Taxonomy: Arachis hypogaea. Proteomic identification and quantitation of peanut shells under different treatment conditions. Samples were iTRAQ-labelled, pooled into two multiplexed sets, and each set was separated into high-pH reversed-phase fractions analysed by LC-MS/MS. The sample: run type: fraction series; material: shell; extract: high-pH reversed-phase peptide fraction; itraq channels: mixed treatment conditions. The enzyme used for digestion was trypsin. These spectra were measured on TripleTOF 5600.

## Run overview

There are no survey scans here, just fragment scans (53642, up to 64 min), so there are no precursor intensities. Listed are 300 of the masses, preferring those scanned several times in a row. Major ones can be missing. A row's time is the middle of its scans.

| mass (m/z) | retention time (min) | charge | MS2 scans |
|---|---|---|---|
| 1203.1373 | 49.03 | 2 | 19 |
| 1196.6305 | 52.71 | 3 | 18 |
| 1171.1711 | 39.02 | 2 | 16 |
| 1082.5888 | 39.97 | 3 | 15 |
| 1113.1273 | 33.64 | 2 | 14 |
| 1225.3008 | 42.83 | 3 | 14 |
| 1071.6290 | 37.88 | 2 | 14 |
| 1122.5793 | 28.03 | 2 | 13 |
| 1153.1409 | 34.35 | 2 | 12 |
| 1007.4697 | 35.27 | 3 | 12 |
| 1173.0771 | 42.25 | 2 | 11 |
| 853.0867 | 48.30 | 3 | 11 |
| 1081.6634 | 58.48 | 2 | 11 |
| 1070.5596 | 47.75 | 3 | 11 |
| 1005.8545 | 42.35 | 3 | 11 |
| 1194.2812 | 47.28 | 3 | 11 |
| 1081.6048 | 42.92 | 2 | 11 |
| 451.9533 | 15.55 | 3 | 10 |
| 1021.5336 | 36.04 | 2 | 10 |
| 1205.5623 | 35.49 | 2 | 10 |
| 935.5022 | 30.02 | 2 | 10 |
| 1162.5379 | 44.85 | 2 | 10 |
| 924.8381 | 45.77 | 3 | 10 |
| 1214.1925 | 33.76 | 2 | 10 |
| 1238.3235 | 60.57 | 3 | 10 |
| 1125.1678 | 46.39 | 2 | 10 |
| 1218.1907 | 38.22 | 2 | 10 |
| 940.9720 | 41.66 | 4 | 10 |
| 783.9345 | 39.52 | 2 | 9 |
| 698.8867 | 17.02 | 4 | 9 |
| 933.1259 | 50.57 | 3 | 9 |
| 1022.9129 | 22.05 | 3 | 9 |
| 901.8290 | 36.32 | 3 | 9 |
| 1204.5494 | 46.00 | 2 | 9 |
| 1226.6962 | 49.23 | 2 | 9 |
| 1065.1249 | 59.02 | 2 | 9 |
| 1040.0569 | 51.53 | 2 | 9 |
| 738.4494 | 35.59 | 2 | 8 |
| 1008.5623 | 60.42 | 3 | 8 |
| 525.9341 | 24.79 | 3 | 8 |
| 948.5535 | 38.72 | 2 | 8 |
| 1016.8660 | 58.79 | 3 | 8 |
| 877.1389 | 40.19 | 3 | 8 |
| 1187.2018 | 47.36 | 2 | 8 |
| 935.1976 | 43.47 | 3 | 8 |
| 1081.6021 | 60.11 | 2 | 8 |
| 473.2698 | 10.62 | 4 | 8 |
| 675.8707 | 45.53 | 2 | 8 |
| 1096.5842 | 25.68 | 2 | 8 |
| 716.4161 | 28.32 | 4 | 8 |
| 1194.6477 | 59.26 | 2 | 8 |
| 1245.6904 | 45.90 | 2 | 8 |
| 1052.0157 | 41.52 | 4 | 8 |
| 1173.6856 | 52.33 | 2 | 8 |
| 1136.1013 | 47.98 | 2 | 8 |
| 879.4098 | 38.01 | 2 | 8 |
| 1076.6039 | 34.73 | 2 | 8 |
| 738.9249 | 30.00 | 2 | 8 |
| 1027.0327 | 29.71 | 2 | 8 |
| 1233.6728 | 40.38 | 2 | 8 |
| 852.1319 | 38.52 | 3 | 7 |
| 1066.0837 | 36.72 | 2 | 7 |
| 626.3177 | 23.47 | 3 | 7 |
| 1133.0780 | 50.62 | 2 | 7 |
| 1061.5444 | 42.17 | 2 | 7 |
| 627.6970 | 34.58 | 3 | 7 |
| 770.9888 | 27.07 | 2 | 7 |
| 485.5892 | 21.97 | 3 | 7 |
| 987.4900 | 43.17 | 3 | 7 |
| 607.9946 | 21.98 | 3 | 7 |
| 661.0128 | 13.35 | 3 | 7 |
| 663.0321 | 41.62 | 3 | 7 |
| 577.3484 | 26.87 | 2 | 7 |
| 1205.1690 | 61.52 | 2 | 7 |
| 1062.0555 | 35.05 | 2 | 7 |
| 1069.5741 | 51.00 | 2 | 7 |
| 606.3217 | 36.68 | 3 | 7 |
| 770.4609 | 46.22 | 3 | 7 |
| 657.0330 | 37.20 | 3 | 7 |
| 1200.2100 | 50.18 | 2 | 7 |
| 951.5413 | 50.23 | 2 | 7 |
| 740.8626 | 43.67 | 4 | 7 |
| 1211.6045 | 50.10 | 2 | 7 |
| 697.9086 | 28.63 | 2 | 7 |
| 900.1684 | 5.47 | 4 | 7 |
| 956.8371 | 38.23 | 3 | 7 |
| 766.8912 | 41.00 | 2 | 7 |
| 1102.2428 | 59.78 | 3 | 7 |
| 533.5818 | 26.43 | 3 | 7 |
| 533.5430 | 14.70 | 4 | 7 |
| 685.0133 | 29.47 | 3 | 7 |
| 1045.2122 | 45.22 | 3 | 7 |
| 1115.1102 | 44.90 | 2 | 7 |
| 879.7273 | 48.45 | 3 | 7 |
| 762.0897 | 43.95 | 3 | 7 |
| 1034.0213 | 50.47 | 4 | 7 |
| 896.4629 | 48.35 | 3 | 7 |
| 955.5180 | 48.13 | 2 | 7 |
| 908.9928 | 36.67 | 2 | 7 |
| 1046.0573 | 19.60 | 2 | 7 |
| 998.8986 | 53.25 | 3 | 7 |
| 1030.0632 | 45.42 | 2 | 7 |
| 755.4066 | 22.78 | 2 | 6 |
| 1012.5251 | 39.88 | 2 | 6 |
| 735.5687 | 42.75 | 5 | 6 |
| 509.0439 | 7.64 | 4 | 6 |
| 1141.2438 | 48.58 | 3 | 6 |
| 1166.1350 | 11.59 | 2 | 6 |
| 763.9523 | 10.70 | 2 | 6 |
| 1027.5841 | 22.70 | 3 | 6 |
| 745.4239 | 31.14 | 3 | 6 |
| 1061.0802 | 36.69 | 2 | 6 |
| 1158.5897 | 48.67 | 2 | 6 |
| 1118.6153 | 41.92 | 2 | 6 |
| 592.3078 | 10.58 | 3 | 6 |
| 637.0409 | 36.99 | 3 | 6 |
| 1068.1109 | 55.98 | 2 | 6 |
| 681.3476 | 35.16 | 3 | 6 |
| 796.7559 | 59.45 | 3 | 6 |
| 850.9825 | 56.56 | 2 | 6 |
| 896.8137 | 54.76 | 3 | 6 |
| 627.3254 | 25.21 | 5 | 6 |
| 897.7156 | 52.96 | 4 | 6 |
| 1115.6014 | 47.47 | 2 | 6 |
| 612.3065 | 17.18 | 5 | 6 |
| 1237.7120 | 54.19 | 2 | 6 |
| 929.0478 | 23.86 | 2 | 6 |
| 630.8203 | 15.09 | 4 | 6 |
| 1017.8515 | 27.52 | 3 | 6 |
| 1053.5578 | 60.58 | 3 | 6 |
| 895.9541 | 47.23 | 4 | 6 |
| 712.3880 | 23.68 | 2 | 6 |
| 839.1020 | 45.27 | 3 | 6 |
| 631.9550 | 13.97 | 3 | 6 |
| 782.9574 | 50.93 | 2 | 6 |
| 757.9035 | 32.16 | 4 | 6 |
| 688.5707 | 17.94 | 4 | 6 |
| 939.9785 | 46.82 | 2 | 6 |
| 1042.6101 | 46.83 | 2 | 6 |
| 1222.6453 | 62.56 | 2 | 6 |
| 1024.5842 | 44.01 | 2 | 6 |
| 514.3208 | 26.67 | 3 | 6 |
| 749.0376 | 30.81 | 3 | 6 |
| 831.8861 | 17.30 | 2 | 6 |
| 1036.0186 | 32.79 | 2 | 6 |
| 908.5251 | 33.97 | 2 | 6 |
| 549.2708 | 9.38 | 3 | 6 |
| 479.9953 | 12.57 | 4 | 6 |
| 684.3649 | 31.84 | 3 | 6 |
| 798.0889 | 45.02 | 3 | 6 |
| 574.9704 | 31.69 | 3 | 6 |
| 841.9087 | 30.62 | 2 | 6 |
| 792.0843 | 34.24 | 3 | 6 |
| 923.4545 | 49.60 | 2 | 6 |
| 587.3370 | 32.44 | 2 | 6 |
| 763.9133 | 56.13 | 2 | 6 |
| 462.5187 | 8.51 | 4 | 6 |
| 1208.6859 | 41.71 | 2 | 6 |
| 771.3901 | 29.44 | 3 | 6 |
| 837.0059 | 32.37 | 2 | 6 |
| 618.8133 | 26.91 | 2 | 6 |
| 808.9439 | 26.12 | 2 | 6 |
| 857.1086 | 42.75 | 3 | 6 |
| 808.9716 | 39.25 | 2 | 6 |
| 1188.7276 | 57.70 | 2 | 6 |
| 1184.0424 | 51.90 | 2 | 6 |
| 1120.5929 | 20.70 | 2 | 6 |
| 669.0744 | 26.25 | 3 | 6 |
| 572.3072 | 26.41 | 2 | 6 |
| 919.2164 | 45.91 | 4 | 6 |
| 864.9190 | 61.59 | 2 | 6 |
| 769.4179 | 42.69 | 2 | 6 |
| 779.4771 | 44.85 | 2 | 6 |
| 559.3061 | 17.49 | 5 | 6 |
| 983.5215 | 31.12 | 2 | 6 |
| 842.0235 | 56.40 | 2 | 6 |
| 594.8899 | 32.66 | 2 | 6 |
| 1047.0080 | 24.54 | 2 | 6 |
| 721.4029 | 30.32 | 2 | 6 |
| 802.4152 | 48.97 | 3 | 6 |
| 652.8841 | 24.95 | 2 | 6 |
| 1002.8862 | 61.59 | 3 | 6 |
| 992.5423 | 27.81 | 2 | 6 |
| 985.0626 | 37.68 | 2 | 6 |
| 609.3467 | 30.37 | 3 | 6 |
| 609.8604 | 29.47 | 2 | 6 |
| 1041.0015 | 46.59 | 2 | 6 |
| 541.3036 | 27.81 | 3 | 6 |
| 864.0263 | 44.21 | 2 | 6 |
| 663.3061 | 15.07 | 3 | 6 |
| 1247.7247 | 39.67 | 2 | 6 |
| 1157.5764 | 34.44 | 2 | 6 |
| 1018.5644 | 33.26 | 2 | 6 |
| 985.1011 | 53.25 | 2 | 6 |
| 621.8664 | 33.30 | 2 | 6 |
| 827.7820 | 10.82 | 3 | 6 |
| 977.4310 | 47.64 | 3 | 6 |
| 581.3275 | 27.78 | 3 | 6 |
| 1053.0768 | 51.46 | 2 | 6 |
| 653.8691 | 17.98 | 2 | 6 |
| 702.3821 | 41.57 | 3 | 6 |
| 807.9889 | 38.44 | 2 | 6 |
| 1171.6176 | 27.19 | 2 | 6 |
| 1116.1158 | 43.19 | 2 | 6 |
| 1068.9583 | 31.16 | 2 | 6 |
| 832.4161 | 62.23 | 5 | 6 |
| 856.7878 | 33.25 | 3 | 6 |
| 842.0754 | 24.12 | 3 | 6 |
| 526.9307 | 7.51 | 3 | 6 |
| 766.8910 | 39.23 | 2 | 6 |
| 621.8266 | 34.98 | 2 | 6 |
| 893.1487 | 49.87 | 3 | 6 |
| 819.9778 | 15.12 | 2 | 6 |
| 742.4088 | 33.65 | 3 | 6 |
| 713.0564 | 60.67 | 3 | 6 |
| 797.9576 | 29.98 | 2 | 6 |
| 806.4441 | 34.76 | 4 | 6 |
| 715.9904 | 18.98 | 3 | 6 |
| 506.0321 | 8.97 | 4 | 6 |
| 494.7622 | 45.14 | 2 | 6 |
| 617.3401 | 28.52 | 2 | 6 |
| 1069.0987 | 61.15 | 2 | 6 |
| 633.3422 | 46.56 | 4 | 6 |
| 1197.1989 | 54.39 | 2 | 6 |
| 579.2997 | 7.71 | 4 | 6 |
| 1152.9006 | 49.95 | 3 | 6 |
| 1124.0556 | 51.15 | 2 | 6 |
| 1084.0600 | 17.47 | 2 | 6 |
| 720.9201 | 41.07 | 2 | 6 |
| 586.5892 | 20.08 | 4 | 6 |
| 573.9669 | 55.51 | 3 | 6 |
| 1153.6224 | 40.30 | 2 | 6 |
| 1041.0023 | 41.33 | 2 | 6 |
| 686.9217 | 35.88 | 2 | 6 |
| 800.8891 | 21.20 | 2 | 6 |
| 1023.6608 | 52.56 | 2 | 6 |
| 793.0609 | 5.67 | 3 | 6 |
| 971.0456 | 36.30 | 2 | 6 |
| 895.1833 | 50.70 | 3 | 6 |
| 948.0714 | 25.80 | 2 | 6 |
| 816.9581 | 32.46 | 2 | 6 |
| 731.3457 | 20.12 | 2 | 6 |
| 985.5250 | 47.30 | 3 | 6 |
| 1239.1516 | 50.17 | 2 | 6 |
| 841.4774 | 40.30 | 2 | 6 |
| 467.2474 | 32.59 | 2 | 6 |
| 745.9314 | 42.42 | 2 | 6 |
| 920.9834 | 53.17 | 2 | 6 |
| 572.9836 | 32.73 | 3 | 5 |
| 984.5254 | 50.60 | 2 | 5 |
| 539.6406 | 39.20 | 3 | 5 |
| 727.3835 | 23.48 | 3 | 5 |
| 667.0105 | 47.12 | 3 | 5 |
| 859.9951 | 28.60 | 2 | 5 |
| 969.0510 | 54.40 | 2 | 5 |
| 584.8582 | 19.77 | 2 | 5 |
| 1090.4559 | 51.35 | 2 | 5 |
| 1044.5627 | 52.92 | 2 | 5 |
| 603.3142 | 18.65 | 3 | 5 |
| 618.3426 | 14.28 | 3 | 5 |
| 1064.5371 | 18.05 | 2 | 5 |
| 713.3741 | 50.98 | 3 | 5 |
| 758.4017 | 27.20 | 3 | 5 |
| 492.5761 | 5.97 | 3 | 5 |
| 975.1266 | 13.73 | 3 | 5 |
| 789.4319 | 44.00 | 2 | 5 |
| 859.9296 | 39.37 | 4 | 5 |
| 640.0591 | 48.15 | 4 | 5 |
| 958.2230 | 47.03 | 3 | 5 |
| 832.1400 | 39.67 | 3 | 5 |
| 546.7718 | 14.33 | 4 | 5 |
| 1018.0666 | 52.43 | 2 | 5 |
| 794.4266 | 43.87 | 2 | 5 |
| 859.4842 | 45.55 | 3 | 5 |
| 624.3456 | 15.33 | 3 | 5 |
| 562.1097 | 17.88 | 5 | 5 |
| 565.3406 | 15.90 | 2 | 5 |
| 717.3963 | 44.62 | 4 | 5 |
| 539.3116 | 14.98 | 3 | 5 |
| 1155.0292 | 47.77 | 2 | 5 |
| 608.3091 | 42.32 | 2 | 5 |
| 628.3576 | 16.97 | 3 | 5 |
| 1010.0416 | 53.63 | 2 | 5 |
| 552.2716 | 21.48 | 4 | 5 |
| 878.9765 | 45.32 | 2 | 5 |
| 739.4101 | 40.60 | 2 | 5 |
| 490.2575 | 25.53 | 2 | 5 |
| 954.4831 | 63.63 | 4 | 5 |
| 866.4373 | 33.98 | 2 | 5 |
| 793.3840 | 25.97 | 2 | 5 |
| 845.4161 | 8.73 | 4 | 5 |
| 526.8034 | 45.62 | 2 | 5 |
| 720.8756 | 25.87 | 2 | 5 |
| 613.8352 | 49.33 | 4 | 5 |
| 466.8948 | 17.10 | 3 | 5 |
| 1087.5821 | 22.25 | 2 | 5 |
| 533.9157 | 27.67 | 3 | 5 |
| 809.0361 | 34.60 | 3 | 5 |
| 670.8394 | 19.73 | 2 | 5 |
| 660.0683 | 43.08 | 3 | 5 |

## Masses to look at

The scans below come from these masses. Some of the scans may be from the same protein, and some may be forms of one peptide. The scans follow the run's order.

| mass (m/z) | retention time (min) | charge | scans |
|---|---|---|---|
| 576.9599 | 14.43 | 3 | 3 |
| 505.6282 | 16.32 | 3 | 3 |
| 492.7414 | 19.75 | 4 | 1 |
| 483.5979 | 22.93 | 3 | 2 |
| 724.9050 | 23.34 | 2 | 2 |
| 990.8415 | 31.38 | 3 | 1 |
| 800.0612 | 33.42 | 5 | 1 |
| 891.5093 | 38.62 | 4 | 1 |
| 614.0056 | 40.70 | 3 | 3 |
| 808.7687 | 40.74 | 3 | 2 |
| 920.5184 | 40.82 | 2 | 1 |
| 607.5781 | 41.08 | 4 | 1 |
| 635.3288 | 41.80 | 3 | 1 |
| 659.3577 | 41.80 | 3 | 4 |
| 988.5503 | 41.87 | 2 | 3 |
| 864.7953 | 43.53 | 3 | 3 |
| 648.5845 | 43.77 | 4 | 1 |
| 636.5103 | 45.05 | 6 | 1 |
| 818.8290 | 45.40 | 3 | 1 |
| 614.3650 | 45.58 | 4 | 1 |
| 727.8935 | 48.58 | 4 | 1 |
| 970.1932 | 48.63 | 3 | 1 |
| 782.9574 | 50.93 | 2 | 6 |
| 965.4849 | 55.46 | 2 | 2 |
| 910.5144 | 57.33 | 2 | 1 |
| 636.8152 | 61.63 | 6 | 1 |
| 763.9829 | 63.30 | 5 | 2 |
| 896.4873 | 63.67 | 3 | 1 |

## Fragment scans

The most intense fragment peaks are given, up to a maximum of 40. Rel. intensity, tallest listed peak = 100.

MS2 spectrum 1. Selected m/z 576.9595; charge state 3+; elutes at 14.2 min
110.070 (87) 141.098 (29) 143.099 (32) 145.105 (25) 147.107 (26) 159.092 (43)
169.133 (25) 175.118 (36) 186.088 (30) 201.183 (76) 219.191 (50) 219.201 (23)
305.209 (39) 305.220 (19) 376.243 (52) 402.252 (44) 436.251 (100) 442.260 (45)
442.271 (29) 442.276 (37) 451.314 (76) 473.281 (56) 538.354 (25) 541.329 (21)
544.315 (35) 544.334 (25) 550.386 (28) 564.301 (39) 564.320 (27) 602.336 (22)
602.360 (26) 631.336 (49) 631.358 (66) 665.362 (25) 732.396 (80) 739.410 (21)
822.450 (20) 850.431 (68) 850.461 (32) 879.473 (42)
Fragment matches:
m/z 175.118: y1
m/z 402.252: y4
m/z 473.281: y5
m/z 544.315: y6
m/z 631.358: y7
m/z 732.396: y8
m/z 879.473: y9
m/z 436.251: b1
m/z 564.320: b2
m/z 665.362: b3
m/z 850.431: b5
m/z 305.209: cleaved tag
Peptide: [iTRAQ8plex]-MQTGQFTSAAGAVR [confident, 99%]

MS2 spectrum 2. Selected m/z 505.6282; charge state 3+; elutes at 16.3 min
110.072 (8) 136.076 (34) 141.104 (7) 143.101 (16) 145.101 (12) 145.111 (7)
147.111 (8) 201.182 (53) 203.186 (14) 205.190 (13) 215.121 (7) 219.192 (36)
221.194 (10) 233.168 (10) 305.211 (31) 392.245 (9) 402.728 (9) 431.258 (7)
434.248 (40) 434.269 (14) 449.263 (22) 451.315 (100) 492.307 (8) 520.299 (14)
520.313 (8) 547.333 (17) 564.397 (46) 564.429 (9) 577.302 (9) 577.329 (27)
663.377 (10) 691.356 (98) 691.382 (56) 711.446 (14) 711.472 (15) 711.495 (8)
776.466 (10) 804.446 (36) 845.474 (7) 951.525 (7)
Fragment matches:
m/z 451.315: y1
m/z 564.397: y2
m/z 711.472: y3
m/z 392.245: b1
m/z 449.263: b2
m/z 520.299: b3
m/z 577.329: b4
m/z 691.356: b5
m/z 804.446: b6
m/z 951.525: b7
m/z 431.258: b2-H2O
m/z 492.307: a3
m/z 305.211: cleaved tag
Peptide: [iTRAQ8plex]-SGAGNIFIK[iTRAQ8plex] [confident, 99%]

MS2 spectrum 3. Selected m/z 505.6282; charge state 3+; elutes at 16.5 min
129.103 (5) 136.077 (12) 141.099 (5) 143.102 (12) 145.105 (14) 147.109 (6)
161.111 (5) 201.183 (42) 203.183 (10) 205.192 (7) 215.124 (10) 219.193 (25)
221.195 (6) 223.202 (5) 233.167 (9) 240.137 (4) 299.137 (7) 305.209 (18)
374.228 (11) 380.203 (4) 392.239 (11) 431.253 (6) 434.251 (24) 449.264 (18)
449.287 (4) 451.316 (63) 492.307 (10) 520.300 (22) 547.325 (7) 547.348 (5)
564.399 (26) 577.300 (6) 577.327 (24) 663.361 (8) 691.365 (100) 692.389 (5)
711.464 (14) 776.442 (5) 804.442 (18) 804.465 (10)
Same precursor as scan 2 and at about the same time. Shared peaks include that scan's b2, b3, b4, b5, b6, y1, y2 and y3.
Fragment matches:
m/z 451.316: y1
m/z 564.399: y2
m/z 711.464: y3
m/z 392.239: b1
m/z 449.264: b2
m/z 520.300: b3
m/z 577.327: b4
m/z 691.365: b5
m/z 804.442: b6
m/z 431.253: b2-H2O
m/z 492.307: a3
m/z 305.209: cleaved tag
Peptide: [iTRAQ8plex]-SGAGNIFIK[iTRAQ8plex] [confident, 99%]

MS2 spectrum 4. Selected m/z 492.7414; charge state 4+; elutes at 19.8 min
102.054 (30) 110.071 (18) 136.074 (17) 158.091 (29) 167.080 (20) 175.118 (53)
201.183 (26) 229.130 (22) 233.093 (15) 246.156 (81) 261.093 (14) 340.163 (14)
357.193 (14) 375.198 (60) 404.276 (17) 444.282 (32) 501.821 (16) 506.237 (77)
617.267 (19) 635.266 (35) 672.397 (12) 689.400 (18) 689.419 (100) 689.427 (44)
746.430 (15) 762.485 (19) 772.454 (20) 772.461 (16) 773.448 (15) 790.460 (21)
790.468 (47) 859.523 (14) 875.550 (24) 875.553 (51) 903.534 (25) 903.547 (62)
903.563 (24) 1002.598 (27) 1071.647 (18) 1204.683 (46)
Fragment matches:
m/z 175.118: y1
m/z 246.156: y2
m/z 375.198: y3
m/z 506.237: y4
m/z 689.427: b3
m/z 790.468: b4
m/z 903.563: b5
m/z 501.821: b6++
m/z 1204.683: b8
m/z 158.091: y1-NH3
m/z 229.130: y2-NH3
m/z 357.193: y3-H2O
m/z 617.267: y5-H2O
m/z 672.397: b3-NH3
m/z 772.461: b4-H2O
m/z 773.448: b4-NH3
m/z 1071.647: b7-H2O
m/z 102.054: immonium E
Peptide: [iTRAQ8plex]-RIDTLVSDEEMEAR [confident, 99%]

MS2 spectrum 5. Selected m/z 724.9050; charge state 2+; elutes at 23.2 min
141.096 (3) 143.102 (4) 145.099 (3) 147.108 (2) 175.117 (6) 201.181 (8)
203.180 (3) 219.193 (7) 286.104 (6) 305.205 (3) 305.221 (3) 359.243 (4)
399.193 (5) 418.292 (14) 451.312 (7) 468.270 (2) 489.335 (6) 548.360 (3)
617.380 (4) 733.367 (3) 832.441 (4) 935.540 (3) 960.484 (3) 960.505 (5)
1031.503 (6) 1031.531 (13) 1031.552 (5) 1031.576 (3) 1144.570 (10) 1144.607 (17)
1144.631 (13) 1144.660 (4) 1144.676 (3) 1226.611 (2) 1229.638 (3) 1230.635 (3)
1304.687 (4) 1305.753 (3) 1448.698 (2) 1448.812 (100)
Fragment matches:
m/z 175.117: y1
m/z 359.243: y3
m/z 733.367: y6
m/z 832.441: y7
m/z 960.484: y8
m/z 1031.531: y9
m/z 418.292: b1
m/z 489.335: b2
Peptide: [iTRAQ8plex]-LAQVNMELAR [confident, 99%]

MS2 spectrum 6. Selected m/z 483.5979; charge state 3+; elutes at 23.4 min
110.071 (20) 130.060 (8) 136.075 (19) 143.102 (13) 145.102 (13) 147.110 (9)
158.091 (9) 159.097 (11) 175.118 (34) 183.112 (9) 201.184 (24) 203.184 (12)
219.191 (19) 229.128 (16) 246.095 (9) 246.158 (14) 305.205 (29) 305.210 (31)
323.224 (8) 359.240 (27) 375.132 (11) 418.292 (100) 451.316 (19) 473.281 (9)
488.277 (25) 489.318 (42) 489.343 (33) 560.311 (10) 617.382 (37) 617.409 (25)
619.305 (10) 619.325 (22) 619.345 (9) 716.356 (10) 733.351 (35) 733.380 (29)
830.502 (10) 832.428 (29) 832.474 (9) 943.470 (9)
The same neutral mass as scan 5, at another charge and at about the same time. The peaks in common include scan 5's b1, b2, y1, y3, y6 and y7.
Fragment matches:
m/z 175.118: y1
m/z 246.158: y2
m/z 359.240: y3
m/z 488.277: y4
m/z 619.325: y5
m/z 733.380: y6
m/z 832.428: y7
m/z 418.292: b1
m/z 489.343: b2
m/z 617.382: b3
m/z 830.502: b5
m/z 158.091: y1-NH3
m/z 229.128: y2-NH3
m/z 943.470: y8-NH3
m/z 375.132: internal-NME
m/z 305.210: cleaved tag
Peptide: [iTRAQ8plex]-LAQVNMELAR [confident, 99%]

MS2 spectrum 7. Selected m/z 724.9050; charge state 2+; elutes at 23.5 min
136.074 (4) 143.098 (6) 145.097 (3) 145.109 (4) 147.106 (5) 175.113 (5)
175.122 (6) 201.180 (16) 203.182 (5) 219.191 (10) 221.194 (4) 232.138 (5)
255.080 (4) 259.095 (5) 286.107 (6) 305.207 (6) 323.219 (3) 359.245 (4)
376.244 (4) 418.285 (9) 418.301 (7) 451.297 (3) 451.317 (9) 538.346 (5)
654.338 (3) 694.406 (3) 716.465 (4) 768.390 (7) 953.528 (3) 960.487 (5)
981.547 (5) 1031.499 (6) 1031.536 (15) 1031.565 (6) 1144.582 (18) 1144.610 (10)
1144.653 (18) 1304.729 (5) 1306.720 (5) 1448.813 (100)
Same precursor as scan 5 and at about the same time. Shared peaks include that scan's b1, y1, y3, y8 and y9.
Fragment matches:
m/z 175.122: y1
m/z 359.245: y3
m/z 960.487: y8
m/z 1031.536: y9
m/z 418.301: b1
m/z 716.465: b4
Peptide: [iTRAQ8plex]-LAQVNMELAR [probable, 90%]

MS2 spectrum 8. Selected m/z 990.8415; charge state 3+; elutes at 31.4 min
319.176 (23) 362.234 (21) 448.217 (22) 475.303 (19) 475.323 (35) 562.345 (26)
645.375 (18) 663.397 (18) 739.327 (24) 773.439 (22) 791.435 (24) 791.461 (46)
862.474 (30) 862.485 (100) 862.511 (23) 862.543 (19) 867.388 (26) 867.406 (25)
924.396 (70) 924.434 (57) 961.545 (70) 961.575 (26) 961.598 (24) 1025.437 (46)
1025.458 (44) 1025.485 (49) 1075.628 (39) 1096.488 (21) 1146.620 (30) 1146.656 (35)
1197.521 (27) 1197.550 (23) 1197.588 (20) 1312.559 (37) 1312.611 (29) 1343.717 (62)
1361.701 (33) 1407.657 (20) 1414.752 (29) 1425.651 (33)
Fragment matches:
m/z 319.176: y3
m/z 448.217: y4
m/z 739.327: y6
m/z 867.388: y8
m/z 924.434: y9
m/z 1025.458: y10
m/z 1096.488: y11
m/z 1197.550: y12
m/z 1312.559: y13
m/z 1425.651: y14
m/z 362.234: b1
m/z 475.323: b2
m/z 562.345: b3
m/z 663.397: b4
m/z 791.461: b5
m/z 862.485: b6
m/z 961.575: b7
m/z 1146.656: b9
m/z 1407.657: y14-H2O
m/z 645.375: b4-H2O
m/z 773.439: b5-H2O
m/z 1343.717: b11-H2O
m/z 1414.752: b12-H2O
Peptide: [iTRAQ8plex]-GISTQAVNANTAILDTATGGAYQESGR [confident, 99%]

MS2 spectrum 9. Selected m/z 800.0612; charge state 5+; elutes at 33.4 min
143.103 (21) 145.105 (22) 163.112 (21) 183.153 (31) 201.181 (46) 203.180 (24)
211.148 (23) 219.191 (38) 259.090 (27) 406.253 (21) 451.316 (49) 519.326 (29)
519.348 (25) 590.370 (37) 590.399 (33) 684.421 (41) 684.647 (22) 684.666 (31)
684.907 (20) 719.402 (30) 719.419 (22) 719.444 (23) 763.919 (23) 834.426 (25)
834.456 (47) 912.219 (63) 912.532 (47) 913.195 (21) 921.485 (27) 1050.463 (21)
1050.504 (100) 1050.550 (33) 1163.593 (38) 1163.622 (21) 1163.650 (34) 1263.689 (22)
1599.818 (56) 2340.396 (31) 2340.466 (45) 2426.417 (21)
Fragment matches:
m/z 451.316: y1
m/z 2340.396: y15
m/z 912.219: y19+++
m/z 406.253: b1
m/z 519.348: b2
m/z 590.370: b3
m/z 719.419: b4
m/z 834.456: b5
m/z 921.485: b6
m/z 1163.622: b8
Peptide: [iTRAQ8plex]-TLAEN[Deamidated]SELVPPLSPGQEIIRPIENPIK[iTRAQ8plex]K[iTRAQ8plex] [probable, 90%]

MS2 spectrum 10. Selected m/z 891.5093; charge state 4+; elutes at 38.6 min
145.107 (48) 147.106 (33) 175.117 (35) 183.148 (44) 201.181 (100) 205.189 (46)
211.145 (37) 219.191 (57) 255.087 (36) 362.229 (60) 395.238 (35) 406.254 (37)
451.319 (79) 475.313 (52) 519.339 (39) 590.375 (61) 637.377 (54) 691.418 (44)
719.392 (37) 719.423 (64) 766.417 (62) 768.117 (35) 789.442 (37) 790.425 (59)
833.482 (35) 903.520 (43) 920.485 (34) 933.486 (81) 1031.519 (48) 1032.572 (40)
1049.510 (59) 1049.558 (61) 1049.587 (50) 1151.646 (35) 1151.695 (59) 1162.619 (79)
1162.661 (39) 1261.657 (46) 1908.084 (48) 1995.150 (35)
Relative to scan 9, the neutral mass is about 433.26 Da lighter. Shared peaks include scan 9's b1, b2, b3, b4 and y1.
Fragment matches:
m/z 451.319: y1
m/z 1995.150: y15
m/z 1151.695: y18++
m/z 768.117: y18+++
m/z 406.254: b1
m/z 519.339: b2
m/z 590.375: b3
m/z 719.423: b4
m/z 833.482: b5
m/z 920.485: b6
m/z 1049.558: b7
m/z 1162.619: b8
m/z 1031.519: b7-H2O
Peptide: [iTRAQ8plex]-TLAENSELVPPLSPGQEIIRPIENPIK[iTRAQ8plex] [probable, 90%]

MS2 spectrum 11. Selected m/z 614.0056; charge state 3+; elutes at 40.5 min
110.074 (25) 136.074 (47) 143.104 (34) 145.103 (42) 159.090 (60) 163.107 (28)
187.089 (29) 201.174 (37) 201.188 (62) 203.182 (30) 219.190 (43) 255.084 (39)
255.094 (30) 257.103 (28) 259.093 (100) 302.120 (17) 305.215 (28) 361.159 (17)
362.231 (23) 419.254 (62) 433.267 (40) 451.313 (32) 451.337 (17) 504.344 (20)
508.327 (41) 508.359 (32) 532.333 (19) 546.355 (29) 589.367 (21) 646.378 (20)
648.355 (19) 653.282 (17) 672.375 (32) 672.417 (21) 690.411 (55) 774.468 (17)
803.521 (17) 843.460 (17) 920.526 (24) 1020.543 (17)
Fragment matches:
m/z 451.313: y1
m/z 419.254: b1
m/z 532.333: b2
m/z 589.367: b3
m/z 690.411: b4
m/z 1020.543: y6-NH3
m/z 504.344: a2
m/z 920.526: precursor++
m/z 159.090: immonium W
Peptide: [iTRAQ8plex]-NLGTLWDDLGK[iTRAQ8plex] [confident, 99%]

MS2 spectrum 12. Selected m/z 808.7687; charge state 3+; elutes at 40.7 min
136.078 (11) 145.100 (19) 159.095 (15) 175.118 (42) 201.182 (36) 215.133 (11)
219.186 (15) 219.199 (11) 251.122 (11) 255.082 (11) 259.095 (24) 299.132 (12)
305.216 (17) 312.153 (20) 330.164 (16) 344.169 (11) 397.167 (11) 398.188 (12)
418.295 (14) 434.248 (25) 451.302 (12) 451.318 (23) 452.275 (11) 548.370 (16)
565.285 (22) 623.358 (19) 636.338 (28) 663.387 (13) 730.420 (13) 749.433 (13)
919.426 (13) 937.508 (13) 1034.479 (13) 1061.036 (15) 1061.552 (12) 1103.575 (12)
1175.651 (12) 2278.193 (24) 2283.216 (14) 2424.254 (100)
Fragment matches:
m/z 175.118: y1
m/z 623.358: y5
m/z 730.420: y12++
m/z 434.248: b1
m/z 565.285: b2
m/z 636.338: b3
m/z 312.153: internal-ISE-H2O
m/z 330.164: internal-ISE
m/z 136.078: immonium Y
Peptide: [iTRAQ8plex]-EMAISEERPVLIEALTYR [probable, 90%]

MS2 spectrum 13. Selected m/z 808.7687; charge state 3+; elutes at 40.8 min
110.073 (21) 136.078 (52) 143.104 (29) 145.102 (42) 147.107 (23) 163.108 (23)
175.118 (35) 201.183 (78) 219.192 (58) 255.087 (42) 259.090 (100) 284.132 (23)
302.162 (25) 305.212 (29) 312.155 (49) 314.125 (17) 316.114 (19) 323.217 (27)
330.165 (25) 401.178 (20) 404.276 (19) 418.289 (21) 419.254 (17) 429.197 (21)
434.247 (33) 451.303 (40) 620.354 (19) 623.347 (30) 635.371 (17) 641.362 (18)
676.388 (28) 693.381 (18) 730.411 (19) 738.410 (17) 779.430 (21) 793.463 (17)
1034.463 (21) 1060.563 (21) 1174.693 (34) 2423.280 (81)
The same precursor as scan 12 and at about the same time. The peaks in common include that scan's b1, y1, y5 and y12++.
Fragment matches:
m/z 175.118: y1
m/z 623.347: y5
m/z 1174.693: y10
m/z 730.411: y12++
m/z 434.247: b1
m/z 136.078: immonium Y
m/z 305.212: cleaved tag
Peptide: [iTRAQ8plex]-EMAISEERPVLIEALTYR [likely, 80%]

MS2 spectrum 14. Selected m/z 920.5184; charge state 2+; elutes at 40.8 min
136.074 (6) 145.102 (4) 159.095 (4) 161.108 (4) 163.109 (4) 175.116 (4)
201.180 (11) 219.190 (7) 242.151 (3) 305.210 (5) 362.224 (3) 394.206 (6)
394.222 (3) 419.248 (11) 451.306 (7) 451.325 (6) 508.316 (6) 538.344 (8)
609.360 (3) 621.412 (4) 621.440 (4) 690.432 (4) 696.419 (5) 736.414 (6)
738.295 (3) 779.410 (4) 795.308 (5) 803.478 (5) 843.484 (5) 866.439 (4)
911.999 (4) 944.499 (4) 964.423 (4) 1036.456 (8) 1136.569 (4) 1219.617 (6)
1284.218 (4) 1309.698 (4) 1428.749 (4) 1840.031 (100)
Fragment matches:
m/z 451.306: y1
m/z 621.412: y3
m/z 419.248: b1
m/z 803.478: b5
m/z 911.999: precursor-NH3++
m/z 305.210: cleaved tag
Peptide: [iTRAQ8plex]-NLGTLWDDLGK[iTRAQ8plex] [probable, 90%]

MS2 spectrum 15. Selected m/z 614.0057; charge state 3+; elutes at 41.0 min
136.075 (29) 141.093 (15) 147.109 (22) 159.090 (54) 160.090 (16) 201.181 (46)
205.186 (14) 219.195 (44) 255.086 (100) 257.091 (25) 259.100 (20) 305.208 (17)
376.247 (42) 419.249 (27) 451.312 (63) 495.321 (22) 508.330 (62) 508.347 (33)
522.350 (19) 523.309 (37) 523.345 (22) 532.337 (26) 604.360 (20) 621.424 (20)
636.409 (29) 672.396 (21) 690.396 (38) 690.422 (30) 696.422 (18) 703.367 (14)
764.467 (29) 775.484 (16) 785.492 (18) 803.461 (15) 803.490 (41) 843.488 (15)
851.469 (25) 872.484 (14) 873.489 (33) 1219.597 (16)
Same precursor as scan 11 and at about the same time. Shared peaks include that scan's b1, b2, b4 and y1.
Fragment matches:
m/z 451.312: y1
m/z 508.347: y2
m/z 621.424: y3
m/z 851.469: y5
m/z 419.249: b1
m/z 532.337: b2
m/z 690.396: b4
m/z 803.490: b5
m/z 1219.597: b8
m/z 672.396: b4-H2O
m/z 785.492: b5-H2O
m/z 159.090: immonium W
m/z 305.208: cleaved tag
Peptide: [iTRAQ8plex]-NLGTLWDDLGK[iTRAQ8plex] [confident, 99%]

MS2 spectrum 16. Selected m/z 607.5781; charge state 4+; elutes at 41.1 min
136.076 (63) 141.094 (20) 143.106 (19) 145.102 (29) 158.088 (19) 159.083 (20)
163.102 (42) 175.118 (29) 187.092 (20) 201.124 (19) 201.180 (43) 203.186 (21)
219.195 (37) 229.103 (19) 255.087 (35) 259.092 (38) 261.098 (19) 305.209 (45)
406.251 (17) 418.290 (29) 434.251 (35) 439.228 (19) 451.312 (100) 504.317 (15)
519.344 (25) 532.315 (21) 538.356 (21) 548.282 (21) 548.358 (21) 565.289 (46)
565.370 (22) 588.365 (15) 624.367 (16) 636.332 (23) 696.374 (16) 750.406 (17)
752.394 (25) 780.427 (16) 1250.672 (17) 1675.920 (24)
Fragment matches:
m/z 175.118: y1
m/z 439.228: y3
m/z 752.394: y6
m/z 1675.920: y14
m/z 434.251: b1
m/z 565.289: b2
m/z 636.332: b3
m/z 780.427: b11++
m/z 136.076: immonium Y
Peptide: [iTRAQ8plex]-EMAISEERPVLIEALTYR at M+3 [probable, 85%]

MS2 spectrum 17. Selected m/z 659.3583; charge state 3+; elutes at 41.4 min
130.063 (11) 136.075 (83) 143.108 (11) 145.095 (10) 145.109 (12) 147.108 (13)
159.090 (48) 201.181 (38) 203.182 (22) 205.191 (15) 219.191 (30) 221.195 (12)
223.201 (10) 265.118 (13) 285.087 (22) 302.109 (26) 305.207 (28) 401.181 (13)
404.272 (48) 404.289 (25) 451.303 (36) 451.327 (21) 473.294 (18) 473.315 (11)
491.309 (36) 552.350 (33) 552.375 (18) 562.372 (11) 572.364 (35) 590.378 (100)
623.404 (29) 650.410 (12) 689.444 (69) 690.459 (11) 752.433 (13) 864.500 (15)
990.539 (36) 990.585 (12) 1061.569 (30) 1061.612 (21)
Fragment matches:
m/z 552.375: y2
m/z 623.404: y3
m/z 752.433: y4
m/z 404.272: b1
m/z 491.309: b2
m/z 590.378: b3
m/z 689.444: b4
m/z 990.539: b6
m/z 1061.612: b7
m/z 473.294: b2-H2O
m/z 572.364: b3-H2O
m/z 562.372: a3
m/z 302.109: internal-WD
m/z 401.181: internal-VWD
m/z 136.075: immonium Y
m/z 159.090: immonium W
Peptide: [iTRAQ8plex]-VSVVWDAYEATK[iTRAQ8plex] [confident, 99%]

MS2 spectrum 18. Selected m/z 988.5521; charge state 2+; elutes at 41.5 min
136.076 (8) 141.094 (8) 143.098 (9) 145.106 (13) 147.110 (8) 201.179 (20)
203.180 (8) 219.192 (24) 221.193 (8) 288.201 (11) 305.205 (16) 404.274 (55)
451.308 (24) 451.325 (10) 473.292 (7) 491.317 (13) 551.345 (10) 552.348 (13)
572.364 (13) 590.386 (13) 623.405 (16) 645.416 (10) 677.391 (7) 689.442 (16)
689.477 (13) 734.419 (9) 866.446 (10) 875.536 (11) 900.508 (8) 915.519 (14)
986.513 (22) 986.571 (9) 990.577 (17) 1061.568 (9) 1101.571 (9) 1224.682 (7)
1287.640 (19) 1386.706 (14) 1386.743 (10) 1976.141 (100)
Same neutral mass as scan 17, at another charge and at about the same time. Recurring here: scan 17's b1, b2, b3, b4 and y3.
Fragment matches:
m/z 451.325: y1
m/z 623.405: y3
m/z 915.519: y5
m/z 1101.571: y7
m/z 1287.640: y8
m/z 1386.706: y9
m/z 404.274: b1
m/z 491.317: b2
m/z 590.386: b3
m/z 689.442: b4
m/z 875.536: b5
m/z 572.364: b3-H2O
m/z 136.076: immonium Y
Peptide: [iTRAQ8plex]-VSVVWDAYEATK[iTRAQ8plex] [confident, 99%]

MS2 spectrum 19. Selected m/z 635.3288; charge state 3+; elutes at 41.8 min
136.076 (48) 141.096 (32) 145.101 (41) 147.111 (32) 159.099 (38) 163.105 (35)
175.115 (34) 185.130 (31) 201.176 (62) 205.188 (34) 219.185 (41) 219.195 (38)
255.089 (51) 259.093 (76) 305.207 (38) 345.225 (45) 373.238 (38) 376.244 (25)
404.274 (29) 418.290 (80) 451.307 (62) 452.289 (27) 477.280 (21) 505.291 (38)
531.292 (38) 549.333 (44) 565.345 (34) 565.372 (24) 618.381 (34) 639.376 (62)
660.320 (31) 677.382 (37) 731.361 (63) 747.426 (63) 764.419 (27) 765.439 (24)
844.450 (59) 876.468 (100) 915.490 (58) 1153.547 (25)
Fragment matches:
m/z 345.225: y3
m/z 531.292: y5
m/z 660.320: y6
m/z 731.361: y7
m/z 844.450: y8
m/z 915.490: y9
m/z 376.244: b1
m/z 505.291: b2
m/z 618.381: b3
m/z 747.426: b4
m/z 876.468: b5
Peptide: [iTRAQ8plex]-AELEEIALAEADVAR [confident, 99%]

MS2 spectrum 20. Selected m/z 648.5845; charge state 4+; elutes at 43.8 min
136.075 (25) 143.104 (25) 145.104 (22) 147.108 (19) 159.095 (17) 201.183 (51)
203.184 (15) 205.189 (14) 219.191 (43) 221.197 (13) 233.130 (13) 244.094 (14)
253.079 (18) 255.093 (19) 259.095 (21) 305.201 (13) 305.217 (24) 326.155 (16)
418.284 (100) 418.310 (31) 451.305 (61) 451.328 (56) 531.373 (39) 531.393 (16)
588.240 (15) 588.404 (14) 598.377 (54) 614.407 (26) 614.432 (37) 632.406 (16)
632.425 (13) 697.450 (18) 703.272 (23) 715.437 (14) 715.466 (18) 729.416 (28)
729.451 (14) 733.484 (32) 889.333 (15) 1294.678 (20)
Fragment matches:
m/z 451.305: y1
m/z 598.377: y2
m/z 729.416: y3
m/z 418.284: b1
m/z 531.373: b2
m/z 632.425: b3
m/z 614.407: b3-H2O
m/z 715.466: b4-H2O
Peptide: [iTRAQ8plex]-LLTTPNNDFDADQLMFK[iTRAQ8plex] [probable, 90%]

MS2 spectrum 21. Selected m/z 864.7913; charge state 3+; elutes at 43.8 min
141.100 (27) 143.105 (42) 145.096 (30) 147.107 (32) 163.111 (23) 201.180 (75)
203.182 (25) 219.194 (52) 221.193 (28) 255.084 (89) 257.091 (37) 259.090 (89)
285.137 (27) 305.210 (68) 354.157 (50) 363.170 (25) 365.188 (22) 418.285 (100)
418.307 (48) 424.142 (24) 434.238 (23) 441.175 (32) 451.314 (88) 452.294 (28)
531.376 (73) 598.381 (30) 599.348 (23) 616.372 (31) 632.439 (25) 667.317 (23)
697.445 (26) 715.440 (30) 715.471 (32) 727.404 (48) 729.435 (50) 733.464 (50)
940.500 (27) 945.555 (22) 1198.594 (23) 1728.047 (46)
Fragment matches:
m/z 451.314: y1
m/z 598.381: y2
m/z 729.435: y3
m/z 418.285: b1
m/z 531.376: b2
m/z 632.439: b3
m/z 733.464: b4
m/z 945.555: b6
m/z 715.471: b4-H2O
m/z 305.210: cleaved tag
Peptide: [iTRAQ8plex]-LLTTPN[Deamidated]NDFDADQLMFK[iTRAQ8plex] [possible, 45%]; alternatively [iTRAQ8plex]-LLTTPNNDFDADQLMFK[iTRAQ8plex] at M+1 [unlikely, 30%]
Deamidation and a 13C precursor both add about 1 Da.

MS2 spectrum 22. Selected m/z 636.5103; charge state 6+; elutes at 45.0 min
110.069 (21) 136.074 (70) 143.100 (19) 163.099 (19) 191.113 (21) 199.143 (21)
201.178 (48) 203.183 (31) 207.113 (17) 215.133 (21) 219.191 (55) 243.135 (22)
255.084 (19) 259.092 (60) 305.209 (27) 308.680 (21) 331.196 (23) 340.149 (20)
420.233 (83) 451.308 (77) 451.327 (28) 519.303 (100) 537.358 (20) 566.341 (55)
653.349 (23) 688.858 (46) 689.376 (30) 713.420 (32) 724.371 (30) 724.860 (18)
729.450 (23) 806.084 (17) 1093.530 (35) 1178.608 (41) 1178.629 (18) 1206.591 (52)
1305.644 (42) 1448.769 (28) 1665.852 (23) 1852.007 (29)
Fragment matches:
m/z 566.341: y2
m/z 420.233: b1
m/z 519.303: b2
m/z 729.450: b4
m/z 110.069: immonium H
Peptide: [iTRAQ8plex]-DVPLLEEVVVLEGAGHFLHQERPHEIN[Deamidated]K[iTRAQ8plex] [possible, 55%]

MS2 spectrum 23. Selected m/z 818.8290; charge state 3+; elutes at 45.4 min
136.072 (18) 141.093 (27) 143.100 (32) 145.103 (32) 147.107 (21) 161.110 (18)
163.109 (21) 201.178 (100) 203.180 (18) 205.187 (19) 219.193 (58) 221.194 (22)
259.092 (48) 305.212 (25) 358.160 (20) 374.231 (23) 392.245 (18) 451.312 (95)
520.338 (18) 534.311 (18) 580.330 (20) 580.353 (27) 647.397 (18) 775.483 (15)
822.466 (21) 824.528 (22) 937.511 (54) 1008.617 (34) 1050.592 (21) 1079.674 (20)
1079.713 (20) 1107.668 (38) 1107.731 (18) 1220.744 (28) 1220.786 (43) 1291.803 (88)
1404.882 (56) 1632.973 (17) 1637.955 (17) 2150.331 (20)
Fragment matches:
m/z 451.312: y1
m/z 580.353: y2
m/z 822.466: y4
m/z 937.511: y5
m/z 1050.592: y6
m/z 392.245: b1
m/z 824.528: b2
m/z 1008.617: b4
m/z 1107.668: b5
m/z 1220.786: b6
m/z 1291.803: b7
m/z 1404.882: b8
m/z 1632.973: b10
Peptide: [iTRAQ8plex]-SK[iTRAQ8plex]PSVLALIDELEK[iTRAQ8plex] [confident, 99%]

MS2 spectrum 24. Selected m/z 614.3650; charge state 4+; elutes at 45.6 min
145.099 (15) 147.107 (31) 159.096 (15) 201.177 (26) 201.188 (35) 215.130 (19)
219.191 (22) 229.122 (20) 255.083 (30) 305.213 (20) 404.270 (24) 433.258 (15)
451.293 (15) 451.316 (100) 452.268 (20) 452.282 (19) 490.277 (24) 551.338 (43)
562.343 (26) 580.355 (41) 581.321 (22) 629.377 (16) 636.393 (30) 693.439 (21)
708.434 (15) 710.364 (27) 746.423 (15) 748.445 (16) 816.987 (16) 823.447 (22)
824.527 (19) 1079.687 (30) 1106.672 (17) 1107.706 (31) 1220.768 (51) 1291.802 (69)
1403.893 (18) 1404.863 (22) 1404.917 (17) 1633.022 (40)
Same neutral mass as scan 23, in a different charge state and at about the same time. Shared peaks include scan 23's b2, b6, b7, y1 and y2.
Fragment matches:
m/z 451.316: y1
m/z 580.355: y2
m/z 693.439: y3
m/z 824.527: b2
m/z 1107.706: b5
m/z 1220.768: b6
m/z 1291.802: b7
m/z 1404.917: b8
m/z 1633.022: b10
m/z 562.343: y2-H2O
m/z 404.270: b2-NH3++
m/z 305.213: cleaved tag
Peptide: [iTRAQ8plex]-SK[iTRAQ8plex]PSVLALIDELEK[iTRAQ8plex] [confident, 99%]

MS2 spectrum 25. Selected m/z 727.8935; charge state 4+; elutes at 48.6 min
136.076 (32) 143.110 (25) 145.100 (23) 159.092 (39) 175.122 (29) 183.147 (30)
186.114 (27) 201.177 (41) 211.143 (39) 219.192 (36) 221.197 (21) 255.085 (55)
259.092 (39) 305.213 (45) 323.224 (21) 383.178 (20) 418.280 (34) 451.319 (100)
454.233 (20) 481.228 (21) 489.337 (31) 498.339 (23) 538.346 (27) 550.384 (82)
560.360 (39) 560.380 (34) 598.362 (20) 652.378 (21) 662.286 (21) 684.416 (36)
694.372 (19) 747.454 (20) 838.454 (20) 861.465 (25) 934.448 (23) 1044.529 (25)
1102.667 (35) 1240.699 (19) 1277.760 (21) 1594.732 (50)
Fragment matches:
m/z 451.319: y1
m/z 550.384: y2
m/z 1102.667: y8
m/z 489.337: b2
m/z 560.380: b3
m/z 861.465: b5
m/z 136.076: immonium Y
m/z 159.092: immonium W
m/z 305.213: cleaved tag
Peptide: [iTRAQ8plex]-IAAWN[Deamidated]SDQLPIYEPGLDAVVK[iTRAQ8plex] [likely, 65%]; alternatively [iTRAQ8plex]-IAAWNSDQLPIYEPGLDAVVK[iTRAQ8plex] at M+1 [unlikely, 15%]
Deamidation and a 13C precursor both add about 1 Da.

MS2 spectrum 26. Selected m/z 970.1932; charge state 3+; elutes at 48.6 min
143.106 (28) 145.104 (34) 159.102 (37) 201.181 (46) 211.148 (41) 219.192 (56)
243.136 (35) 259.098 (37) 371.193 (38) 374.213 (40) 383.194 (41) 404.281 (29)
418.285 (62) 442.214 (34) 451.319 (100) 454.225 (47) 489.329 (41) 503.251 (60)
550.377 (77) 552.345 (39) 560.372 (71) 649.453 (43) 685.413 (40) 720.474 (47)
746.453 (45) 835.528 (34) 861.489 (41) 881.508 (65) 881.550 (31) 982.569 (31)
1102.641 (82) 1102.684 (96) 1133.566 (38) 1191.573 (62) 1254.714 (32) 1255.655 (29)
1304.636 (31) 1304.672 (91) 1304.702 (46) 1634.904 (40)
Fragment matches:
m/z 451.319: y1
m/z 550.377: y2
m/z 649.453: y3
m/z 835.528: y5
m/z 1102.684: y8
m/z 489.329: b2
m/z 560.372: b3
m/z 746.453: b4
m/z 861.489: b5
m/z 1191.573: b8
m/z 1304.672: b9
m/z 383.194: internal-PGLD
m/z 503.251: internal-PIYE
Peptide: [iTRAQ8plex]-IAAWN[Deamidated]SDQLPIYEPGLDAVVK[iTRAQ8plex] [probable, 95%]

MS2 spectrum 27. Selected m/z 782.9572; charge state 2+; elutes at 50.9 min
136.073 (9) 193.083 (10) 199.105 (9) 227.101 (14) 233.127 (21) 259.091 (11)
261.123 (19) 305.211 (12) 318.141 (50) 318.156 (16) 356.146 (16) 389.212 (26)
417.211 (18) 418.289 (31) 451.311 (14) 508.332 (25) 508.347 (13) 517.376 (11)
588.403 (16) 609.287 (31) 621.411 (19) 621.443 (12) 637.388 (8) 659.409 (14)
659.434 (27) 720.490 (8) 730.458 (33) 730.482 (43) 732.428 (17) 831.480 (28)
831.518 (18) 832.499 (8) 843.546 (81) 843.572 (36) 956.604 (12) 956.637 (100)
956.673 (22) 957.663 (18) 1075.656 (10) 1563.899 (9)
Fragment matches:
m/z 193.083: y2
m/z 609.287: y6
m/z 418.289: b1
m/z 588.403: b3
m/z 659.434: b4
m/z 730.482: b5
m/z 843.572: b6
m/z 956.637: b7
m/z 417.211: internal-PYGV
m/z 136.073: immonium Y
m/z 305.211: cleaved tag
Peptide: [iTRAQ8plex]-IVAAALLPYGVSS [confident, 99%]

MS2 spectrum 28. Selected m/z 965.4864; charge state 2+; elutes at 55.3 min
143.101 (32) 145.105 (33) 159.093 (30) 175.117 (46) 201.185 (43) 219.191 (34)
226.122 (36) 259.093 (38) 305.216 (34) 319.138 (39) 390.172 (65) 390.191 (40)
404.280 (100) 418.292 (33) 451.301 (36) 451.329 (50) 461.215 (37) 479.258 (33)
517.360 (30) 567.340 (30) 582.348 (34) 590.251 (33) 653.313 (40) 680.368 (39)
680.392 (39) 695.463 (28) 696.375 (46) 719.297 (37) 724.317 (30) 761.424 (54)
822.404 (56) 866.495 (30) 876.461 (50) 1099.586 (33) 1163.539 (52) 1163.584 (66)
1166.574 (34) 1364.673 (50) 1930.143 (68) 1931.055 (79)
Fragment matches: no assignments
Peptide: none found

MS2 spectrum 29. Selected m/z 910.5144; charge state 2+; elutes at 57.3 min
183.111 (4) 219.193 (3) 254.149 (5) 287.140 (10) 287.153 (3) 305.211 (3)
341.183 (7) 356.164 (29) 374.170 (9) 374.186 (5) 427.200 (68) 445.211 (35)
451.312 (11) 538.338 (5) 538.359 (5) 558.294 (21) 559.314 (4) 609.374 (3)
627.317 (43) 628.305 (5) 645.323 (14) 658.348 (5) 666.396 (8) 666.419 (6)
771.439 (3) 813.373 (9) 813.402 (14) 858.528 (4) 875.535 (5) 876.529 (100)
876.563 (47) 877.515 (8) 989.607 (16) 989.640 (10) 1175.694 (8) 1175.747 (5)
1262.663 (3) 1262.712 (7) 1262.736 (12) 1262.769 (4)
Fragment matches:
m/z 451.312: y1
m/z 538.359: y2
m/z 609.374: y3
m/z 666.419: y4
m/z 876.529: y6
m/z 989.640: y7
m/z 1175.694: y8
m/z 1262.736: y9
m/z 287.140: b2
m/z 374.170: b3
m/z 445.211: b4
m/z 558.294: b5
m/z 645.323: b6
m/z 858.528: y6-H2O
m/z 356.164: b3-H2O
m/z 427.200: b4-H2O
m/z 627.317: b6-H2O
m/z 813.402: b7-H2O
m/z 305.211: cleaved tag
Peptide: [Acetyl]-MISALSWIPIGASK[iTRAQ8plex] [possible, 50%]; alternatively [Acetyl]-MISAISWIPIGASK[iTRAQ8plex] [possible, 50%]
Leucine and isoleucine cannot be told apart here.

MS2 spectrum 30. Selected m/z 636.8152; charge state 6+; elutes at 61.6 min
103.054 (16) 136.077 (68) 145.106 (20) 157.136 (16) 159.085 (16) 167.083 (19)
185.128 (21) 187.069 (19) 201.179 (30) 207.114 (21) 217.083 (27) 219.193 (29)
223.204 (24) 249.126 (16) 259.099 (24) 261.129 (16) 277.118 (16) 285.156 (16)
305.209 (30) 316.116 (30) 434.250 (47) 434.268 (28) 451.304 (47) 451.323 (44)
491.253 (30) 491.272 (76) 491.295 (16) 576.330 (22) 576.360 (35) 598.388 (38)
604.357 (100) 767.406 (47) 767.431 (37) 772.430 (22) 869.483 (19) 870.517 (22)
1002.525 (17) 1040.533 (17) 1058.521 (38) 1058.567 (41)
Fragment matches:
m/z 451.323: y1
m/z 598.388: y2
m/z 434.250: b1
m/z 491.272: b2
m/z 604.357: b3
m/z 767.431: b4
m/z 1058.567: b7
m/z 1040.533: b7-H2O
m/z 576.360: a3
m/z 185.128: internal-AL
m/z 217.083: internal-ES
m/z 249.126: internal-FE-CO
m/z 277.118: internal-FE
m/z 316.116: internal-EGE
m/z 136.077: immonium Y
Peptide: [iTRAQ8plex]-EGLYFSGPALVFEGEESMIAAISEDPSSFK[iTRAQ8plex] [possible, 60%]

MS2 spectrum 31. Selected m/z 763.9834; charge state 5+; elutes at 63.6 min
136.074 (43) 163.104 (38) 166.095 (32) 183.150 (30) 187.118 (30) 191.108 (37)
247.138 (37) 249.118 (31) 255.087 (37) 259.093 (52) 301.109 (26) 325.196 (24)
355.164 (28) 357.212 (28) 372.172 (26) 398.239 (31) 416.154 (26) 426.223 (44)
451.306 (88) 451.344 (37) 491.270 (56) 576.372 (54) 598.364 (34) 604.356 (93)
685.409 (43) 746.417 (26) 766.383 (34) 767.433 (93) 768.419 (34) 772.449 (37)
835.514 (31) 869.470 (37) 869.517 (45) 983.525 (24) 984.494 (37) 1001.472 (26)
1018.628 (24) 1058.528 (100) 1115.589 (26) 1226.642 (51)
Fragment matches:
m/z 685.409: y3
m/z 772.449: y4
m/z 869.517: y5
m/z 491.270: b2
m/z 604.356: b3
m/z 767.433: b4
m/z 1058.528: b7
m/z 1226.642: b9
m/z 983.525: b6-H2O
m/z 576.372: a3
m/z 136.074: immonium Y
Peptide: [iTRAQ8plex]-EGLYFSGPALVFEGEESMIAAISEDPSSFK[iTRAQ8plex] [probable, 90%]

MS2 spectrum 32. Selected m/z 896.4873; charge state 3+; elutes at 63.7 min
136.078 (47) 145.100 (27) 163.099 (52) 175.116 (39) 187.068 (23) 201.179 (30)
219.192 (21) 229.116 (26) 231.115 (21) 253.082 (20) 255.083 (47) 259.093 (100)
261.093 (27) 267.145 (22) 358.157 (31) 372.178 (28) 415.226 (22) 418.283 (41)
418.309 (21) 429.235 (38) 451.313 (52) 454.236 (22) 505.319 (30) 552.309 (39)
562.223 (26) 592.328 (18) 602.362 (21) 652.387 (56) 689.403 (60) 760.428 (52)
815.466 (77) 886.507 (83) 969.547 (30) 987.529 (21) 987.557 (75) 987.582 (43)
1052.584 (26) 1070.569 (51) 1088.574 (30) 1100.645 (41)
Fragment matches:
m/z 175.116: y1
m/z 602.362: y6
m/z 689.403: y7
m/z 760.428: y8
m/z 1100.645: y11
m/z 505.319: b2
m/z 652.387: b3
m/z 815.466: b4
m/z 886.507: b5
m/z 987.557: b6
m/z 1088.574: b7
m/z 969.547: b6-H2O
m/z 1070.569: b7-H2O
m/z 259.093: internal-EE
m/z 136.078: immonium Y
Peptide: [iTRAQ8plex]-ISFYATTIGEEAINIASAAALTR [confident, 99%]

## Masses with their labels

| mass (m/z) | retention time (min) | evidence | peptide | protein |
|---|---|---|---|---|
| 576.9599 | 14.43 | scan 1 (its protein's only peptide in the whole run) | [iTRAQ8plex]-MQTGQFTSAAGAVR | S-adenosylmethionine carrier 1 (A0A444ZXY0) (rests on one peptide) |
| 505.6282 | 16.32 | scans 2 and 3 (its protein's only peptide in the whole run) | [iTRAQ8plex]-SGAGNIFIK[iTRAQ8plex] | Polyadenylate-binding protein (A0A444X3D0) (rests on one peptide) |
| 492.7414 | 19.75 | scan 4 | [iTRAQ8plex]-RIDTLVSDEEMEAR | dihydroxy-acid dehydratase (A0A445DJW8) |
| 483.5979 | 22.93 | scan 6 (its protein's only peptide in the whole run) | [iTRAQ8plex]-LAQVNMELAR | Superoxide dismutase copper chaperone (A0A445ER89) (rests on one peptide) |
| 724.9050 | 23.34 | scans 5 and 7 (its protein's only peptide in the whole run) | [iTRAQ8plex]-LAQVNMELAR | Superoxide dismutase copper chaperone (A0A445ER89) (rests on one peptide) |
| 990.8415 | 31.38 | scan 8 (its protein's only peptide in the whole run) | [iTRAQ8plex]-GISTQAVNANTAILDTATGGAYQESGR | Alpha-galactosidase (A0A444X0K5) (rests on one peptide) |
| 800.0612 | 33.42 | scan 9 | [iTRAQ8plex]-TLAEN[Deamidated]SELVPPLSPGQEIIRPIENPIK[iTRAQ8plex]K[iTRAQ8plex] | dihydroxy-acid dehydratase (A0A445DJW8) |
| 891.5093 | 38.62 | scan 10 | [iTRAQ8plex]-TLAENSELVPPLSPGQEIIRPIENPIK[iTRAQ8plex] | dihydroxy-acid dehydratase (A0A445DJW8) |
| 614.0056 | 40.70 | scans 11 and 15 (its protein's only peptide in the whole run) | [iTRAQ8plex]-NLGTLWDDLGK[iTRAQ8plex] | Thioredoxin domain-containing protein (A0A444YKB7) (rests on one peptide) |
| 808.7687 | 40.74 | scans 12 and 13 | [iTRAQ8plex]-EMAISEERPVLIEALTYR | 3-methyl-2-oxobutanoate dehydrogenase (2-methylpropanoyl-transferring) (A0A444X5P2) |
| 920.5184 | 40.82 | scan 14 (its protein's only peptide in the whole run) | [iTRAQ8plex]-NLGTLWDDLGK[iTRAQ8plex] | Thioredoxin domain-containing protein (A0A444YKB7) (rests on one peptide) |
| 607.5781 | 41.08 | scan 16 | [iTRAQ8plex]-EMAISEERPVLIEALTYR at M+3 | 3-methyl-2-oxobutanoate dehydrogenase (2-methylpropanoyl-transferring) (A0A444X5P2) |
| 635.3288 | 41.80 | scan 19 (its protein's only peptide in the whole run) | [iTRAQ8plex]-AELEEIALAEADVAR | Rho GTPase-activating protein (A0A444YEK0) (rests on one peptide) |
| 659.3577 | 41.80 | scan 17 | [iTRAQ8plex]-VSVVWDAYEATK[iTRAQ8plex] | UDP-glucose 6-dehydrogenase (A0A445DBF2) |
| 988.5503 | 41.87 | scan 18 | [iTRAQ8plex]-VSVVWDAYEATK[iTRAQ8plex] | UDP-glucose 6-dehydrogenase (A0A445DBF2) |
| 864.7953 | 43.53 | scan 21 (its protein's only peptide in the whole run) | [iTRAQ8plex]-LLTTPN[Deamidated]NDFDADQLMFK[iTRAQ8plex] (only a guess) | biotin synthase (A0A444XR09), if the peptide is right (rests on one peptide) |
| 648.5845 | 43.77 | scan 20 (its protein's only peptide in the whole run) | [iTRAQ8plex]-LLTTPNNDFDADQLMFK[iTRAQ8plex] | biotin synthase (A0A444XR09) (rests on one peptide) |
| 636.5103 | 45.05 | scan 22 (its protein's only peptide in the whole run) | [iTRAQ8plex]-DVPLLEEVVVLEGAGHFLHQERPHEIN[Deamidated]K[iTRAQ8plex] (uncertain) | soluble epoxide hydrolase (A0A445AWT6), if the peptide is right (rests on one peptide) |
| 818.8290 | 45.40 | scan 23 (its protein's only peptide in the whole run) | [iTRAQ8plex]-SK[iTRAQ8plex]PSVLALIDELEK[iTRAQ8plex] | Glycine-rich protein (A0A444Z604) (rests on one peptide) |
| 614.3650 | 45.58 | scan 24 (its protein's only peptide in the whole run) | [iTRAQ8plex]-SK[iTRAQ8plex]PSVLALIDELEK[iTRAQ8plex] | Glycine-rich protein (A0A444Z604) (rests on one peptide) |
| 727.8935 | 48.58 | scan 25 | [iTRAQ8plex]-IAAWN[Deamidated]SDQLPIYEPGLDAVVK[iTRAQ8plex] (uncertain) | UDP-glucose 6-dehydrogenase (A0A445DBF2), if the peptide is right |
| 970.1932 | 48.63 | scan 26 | [iTRAQ8plex]-IAAWN[Deamidated]SDQLPIYEPGLDAVVK[iTRAQ8plex] | UDP-glucose 6-dehydrogenase (A0A445DBF2) |
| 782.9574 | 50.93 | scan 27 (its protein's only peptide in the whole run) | [iTRAQ8plex]-IVAAALLPYGVSS | NADH dehydrogenase [ubiquinone] 1 alpha subcomplex assembly factor 3 (A0A444XEE8) (rests on one peptide) |
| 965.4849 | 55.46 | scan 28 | unassigned | - |
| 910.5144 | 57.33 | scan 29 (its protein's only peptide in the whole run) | [Acetyl]-MISALSWIPIGASK[iTRAQ8plex] (I or L uncertain) | Anaphase-promoting complex subunit 4-like WD40 domain-containing protein (A0A444WR04) (rests on one peptide) |
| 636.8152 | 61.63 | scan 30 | [iTRAQ8plex]-EGLYFSGPALVFEGEESMIAAISEDPSSFK[iTRAQ8plex] (uncertain) | dihydroxy-acid dehydratase (A0A445DJW8), if the peptide is right |
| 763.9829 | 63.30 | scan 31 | [iTRAQ8plex]-EGLYFSGPALVFEGEESMIAAISEDPSSFK[iTRAQ8plex] | dihydroxy-acid dehydratase (A0A445DJW8) |
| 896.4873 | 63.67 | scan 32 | [iTRAQ8plex]-ISFYATTIGEEAINIASAAALTR | 3-methyl-2-oxobutanoate dehydrogenase (2-methylpropanoyl-transferring) (A0A444X5P2) |

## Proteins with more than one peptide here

- Scans 4, 9, 10 and 31: 4 peptides of dihydroxy-acid dehydratase (Ahy_A04g021271, A0A445DJW8). These scans cover residues 396-423, 447-476 and 559-572 of its 606 residues. Scan 30 may belong here too.
- Scans 12, 16 and 32: 2 peptides of 3-methyl-2-oxobutanoate dehydrogenase (2-methylpropanoyl-transferring) (Ahy_B10g104488, A0A444X5P2). These scans cover residues 129-151 and 316-333 of its 445 residues. Scan 13 may belong here too.
- Scans 17, 18 and 26: 2 peptides of UDP-glucose 6-dehydrogenase (Ahy_A04g017558, A0A445DBF2). These scans cover residues 49-69 and 410-421 of its 491 residues. Scan 25 may belong here too.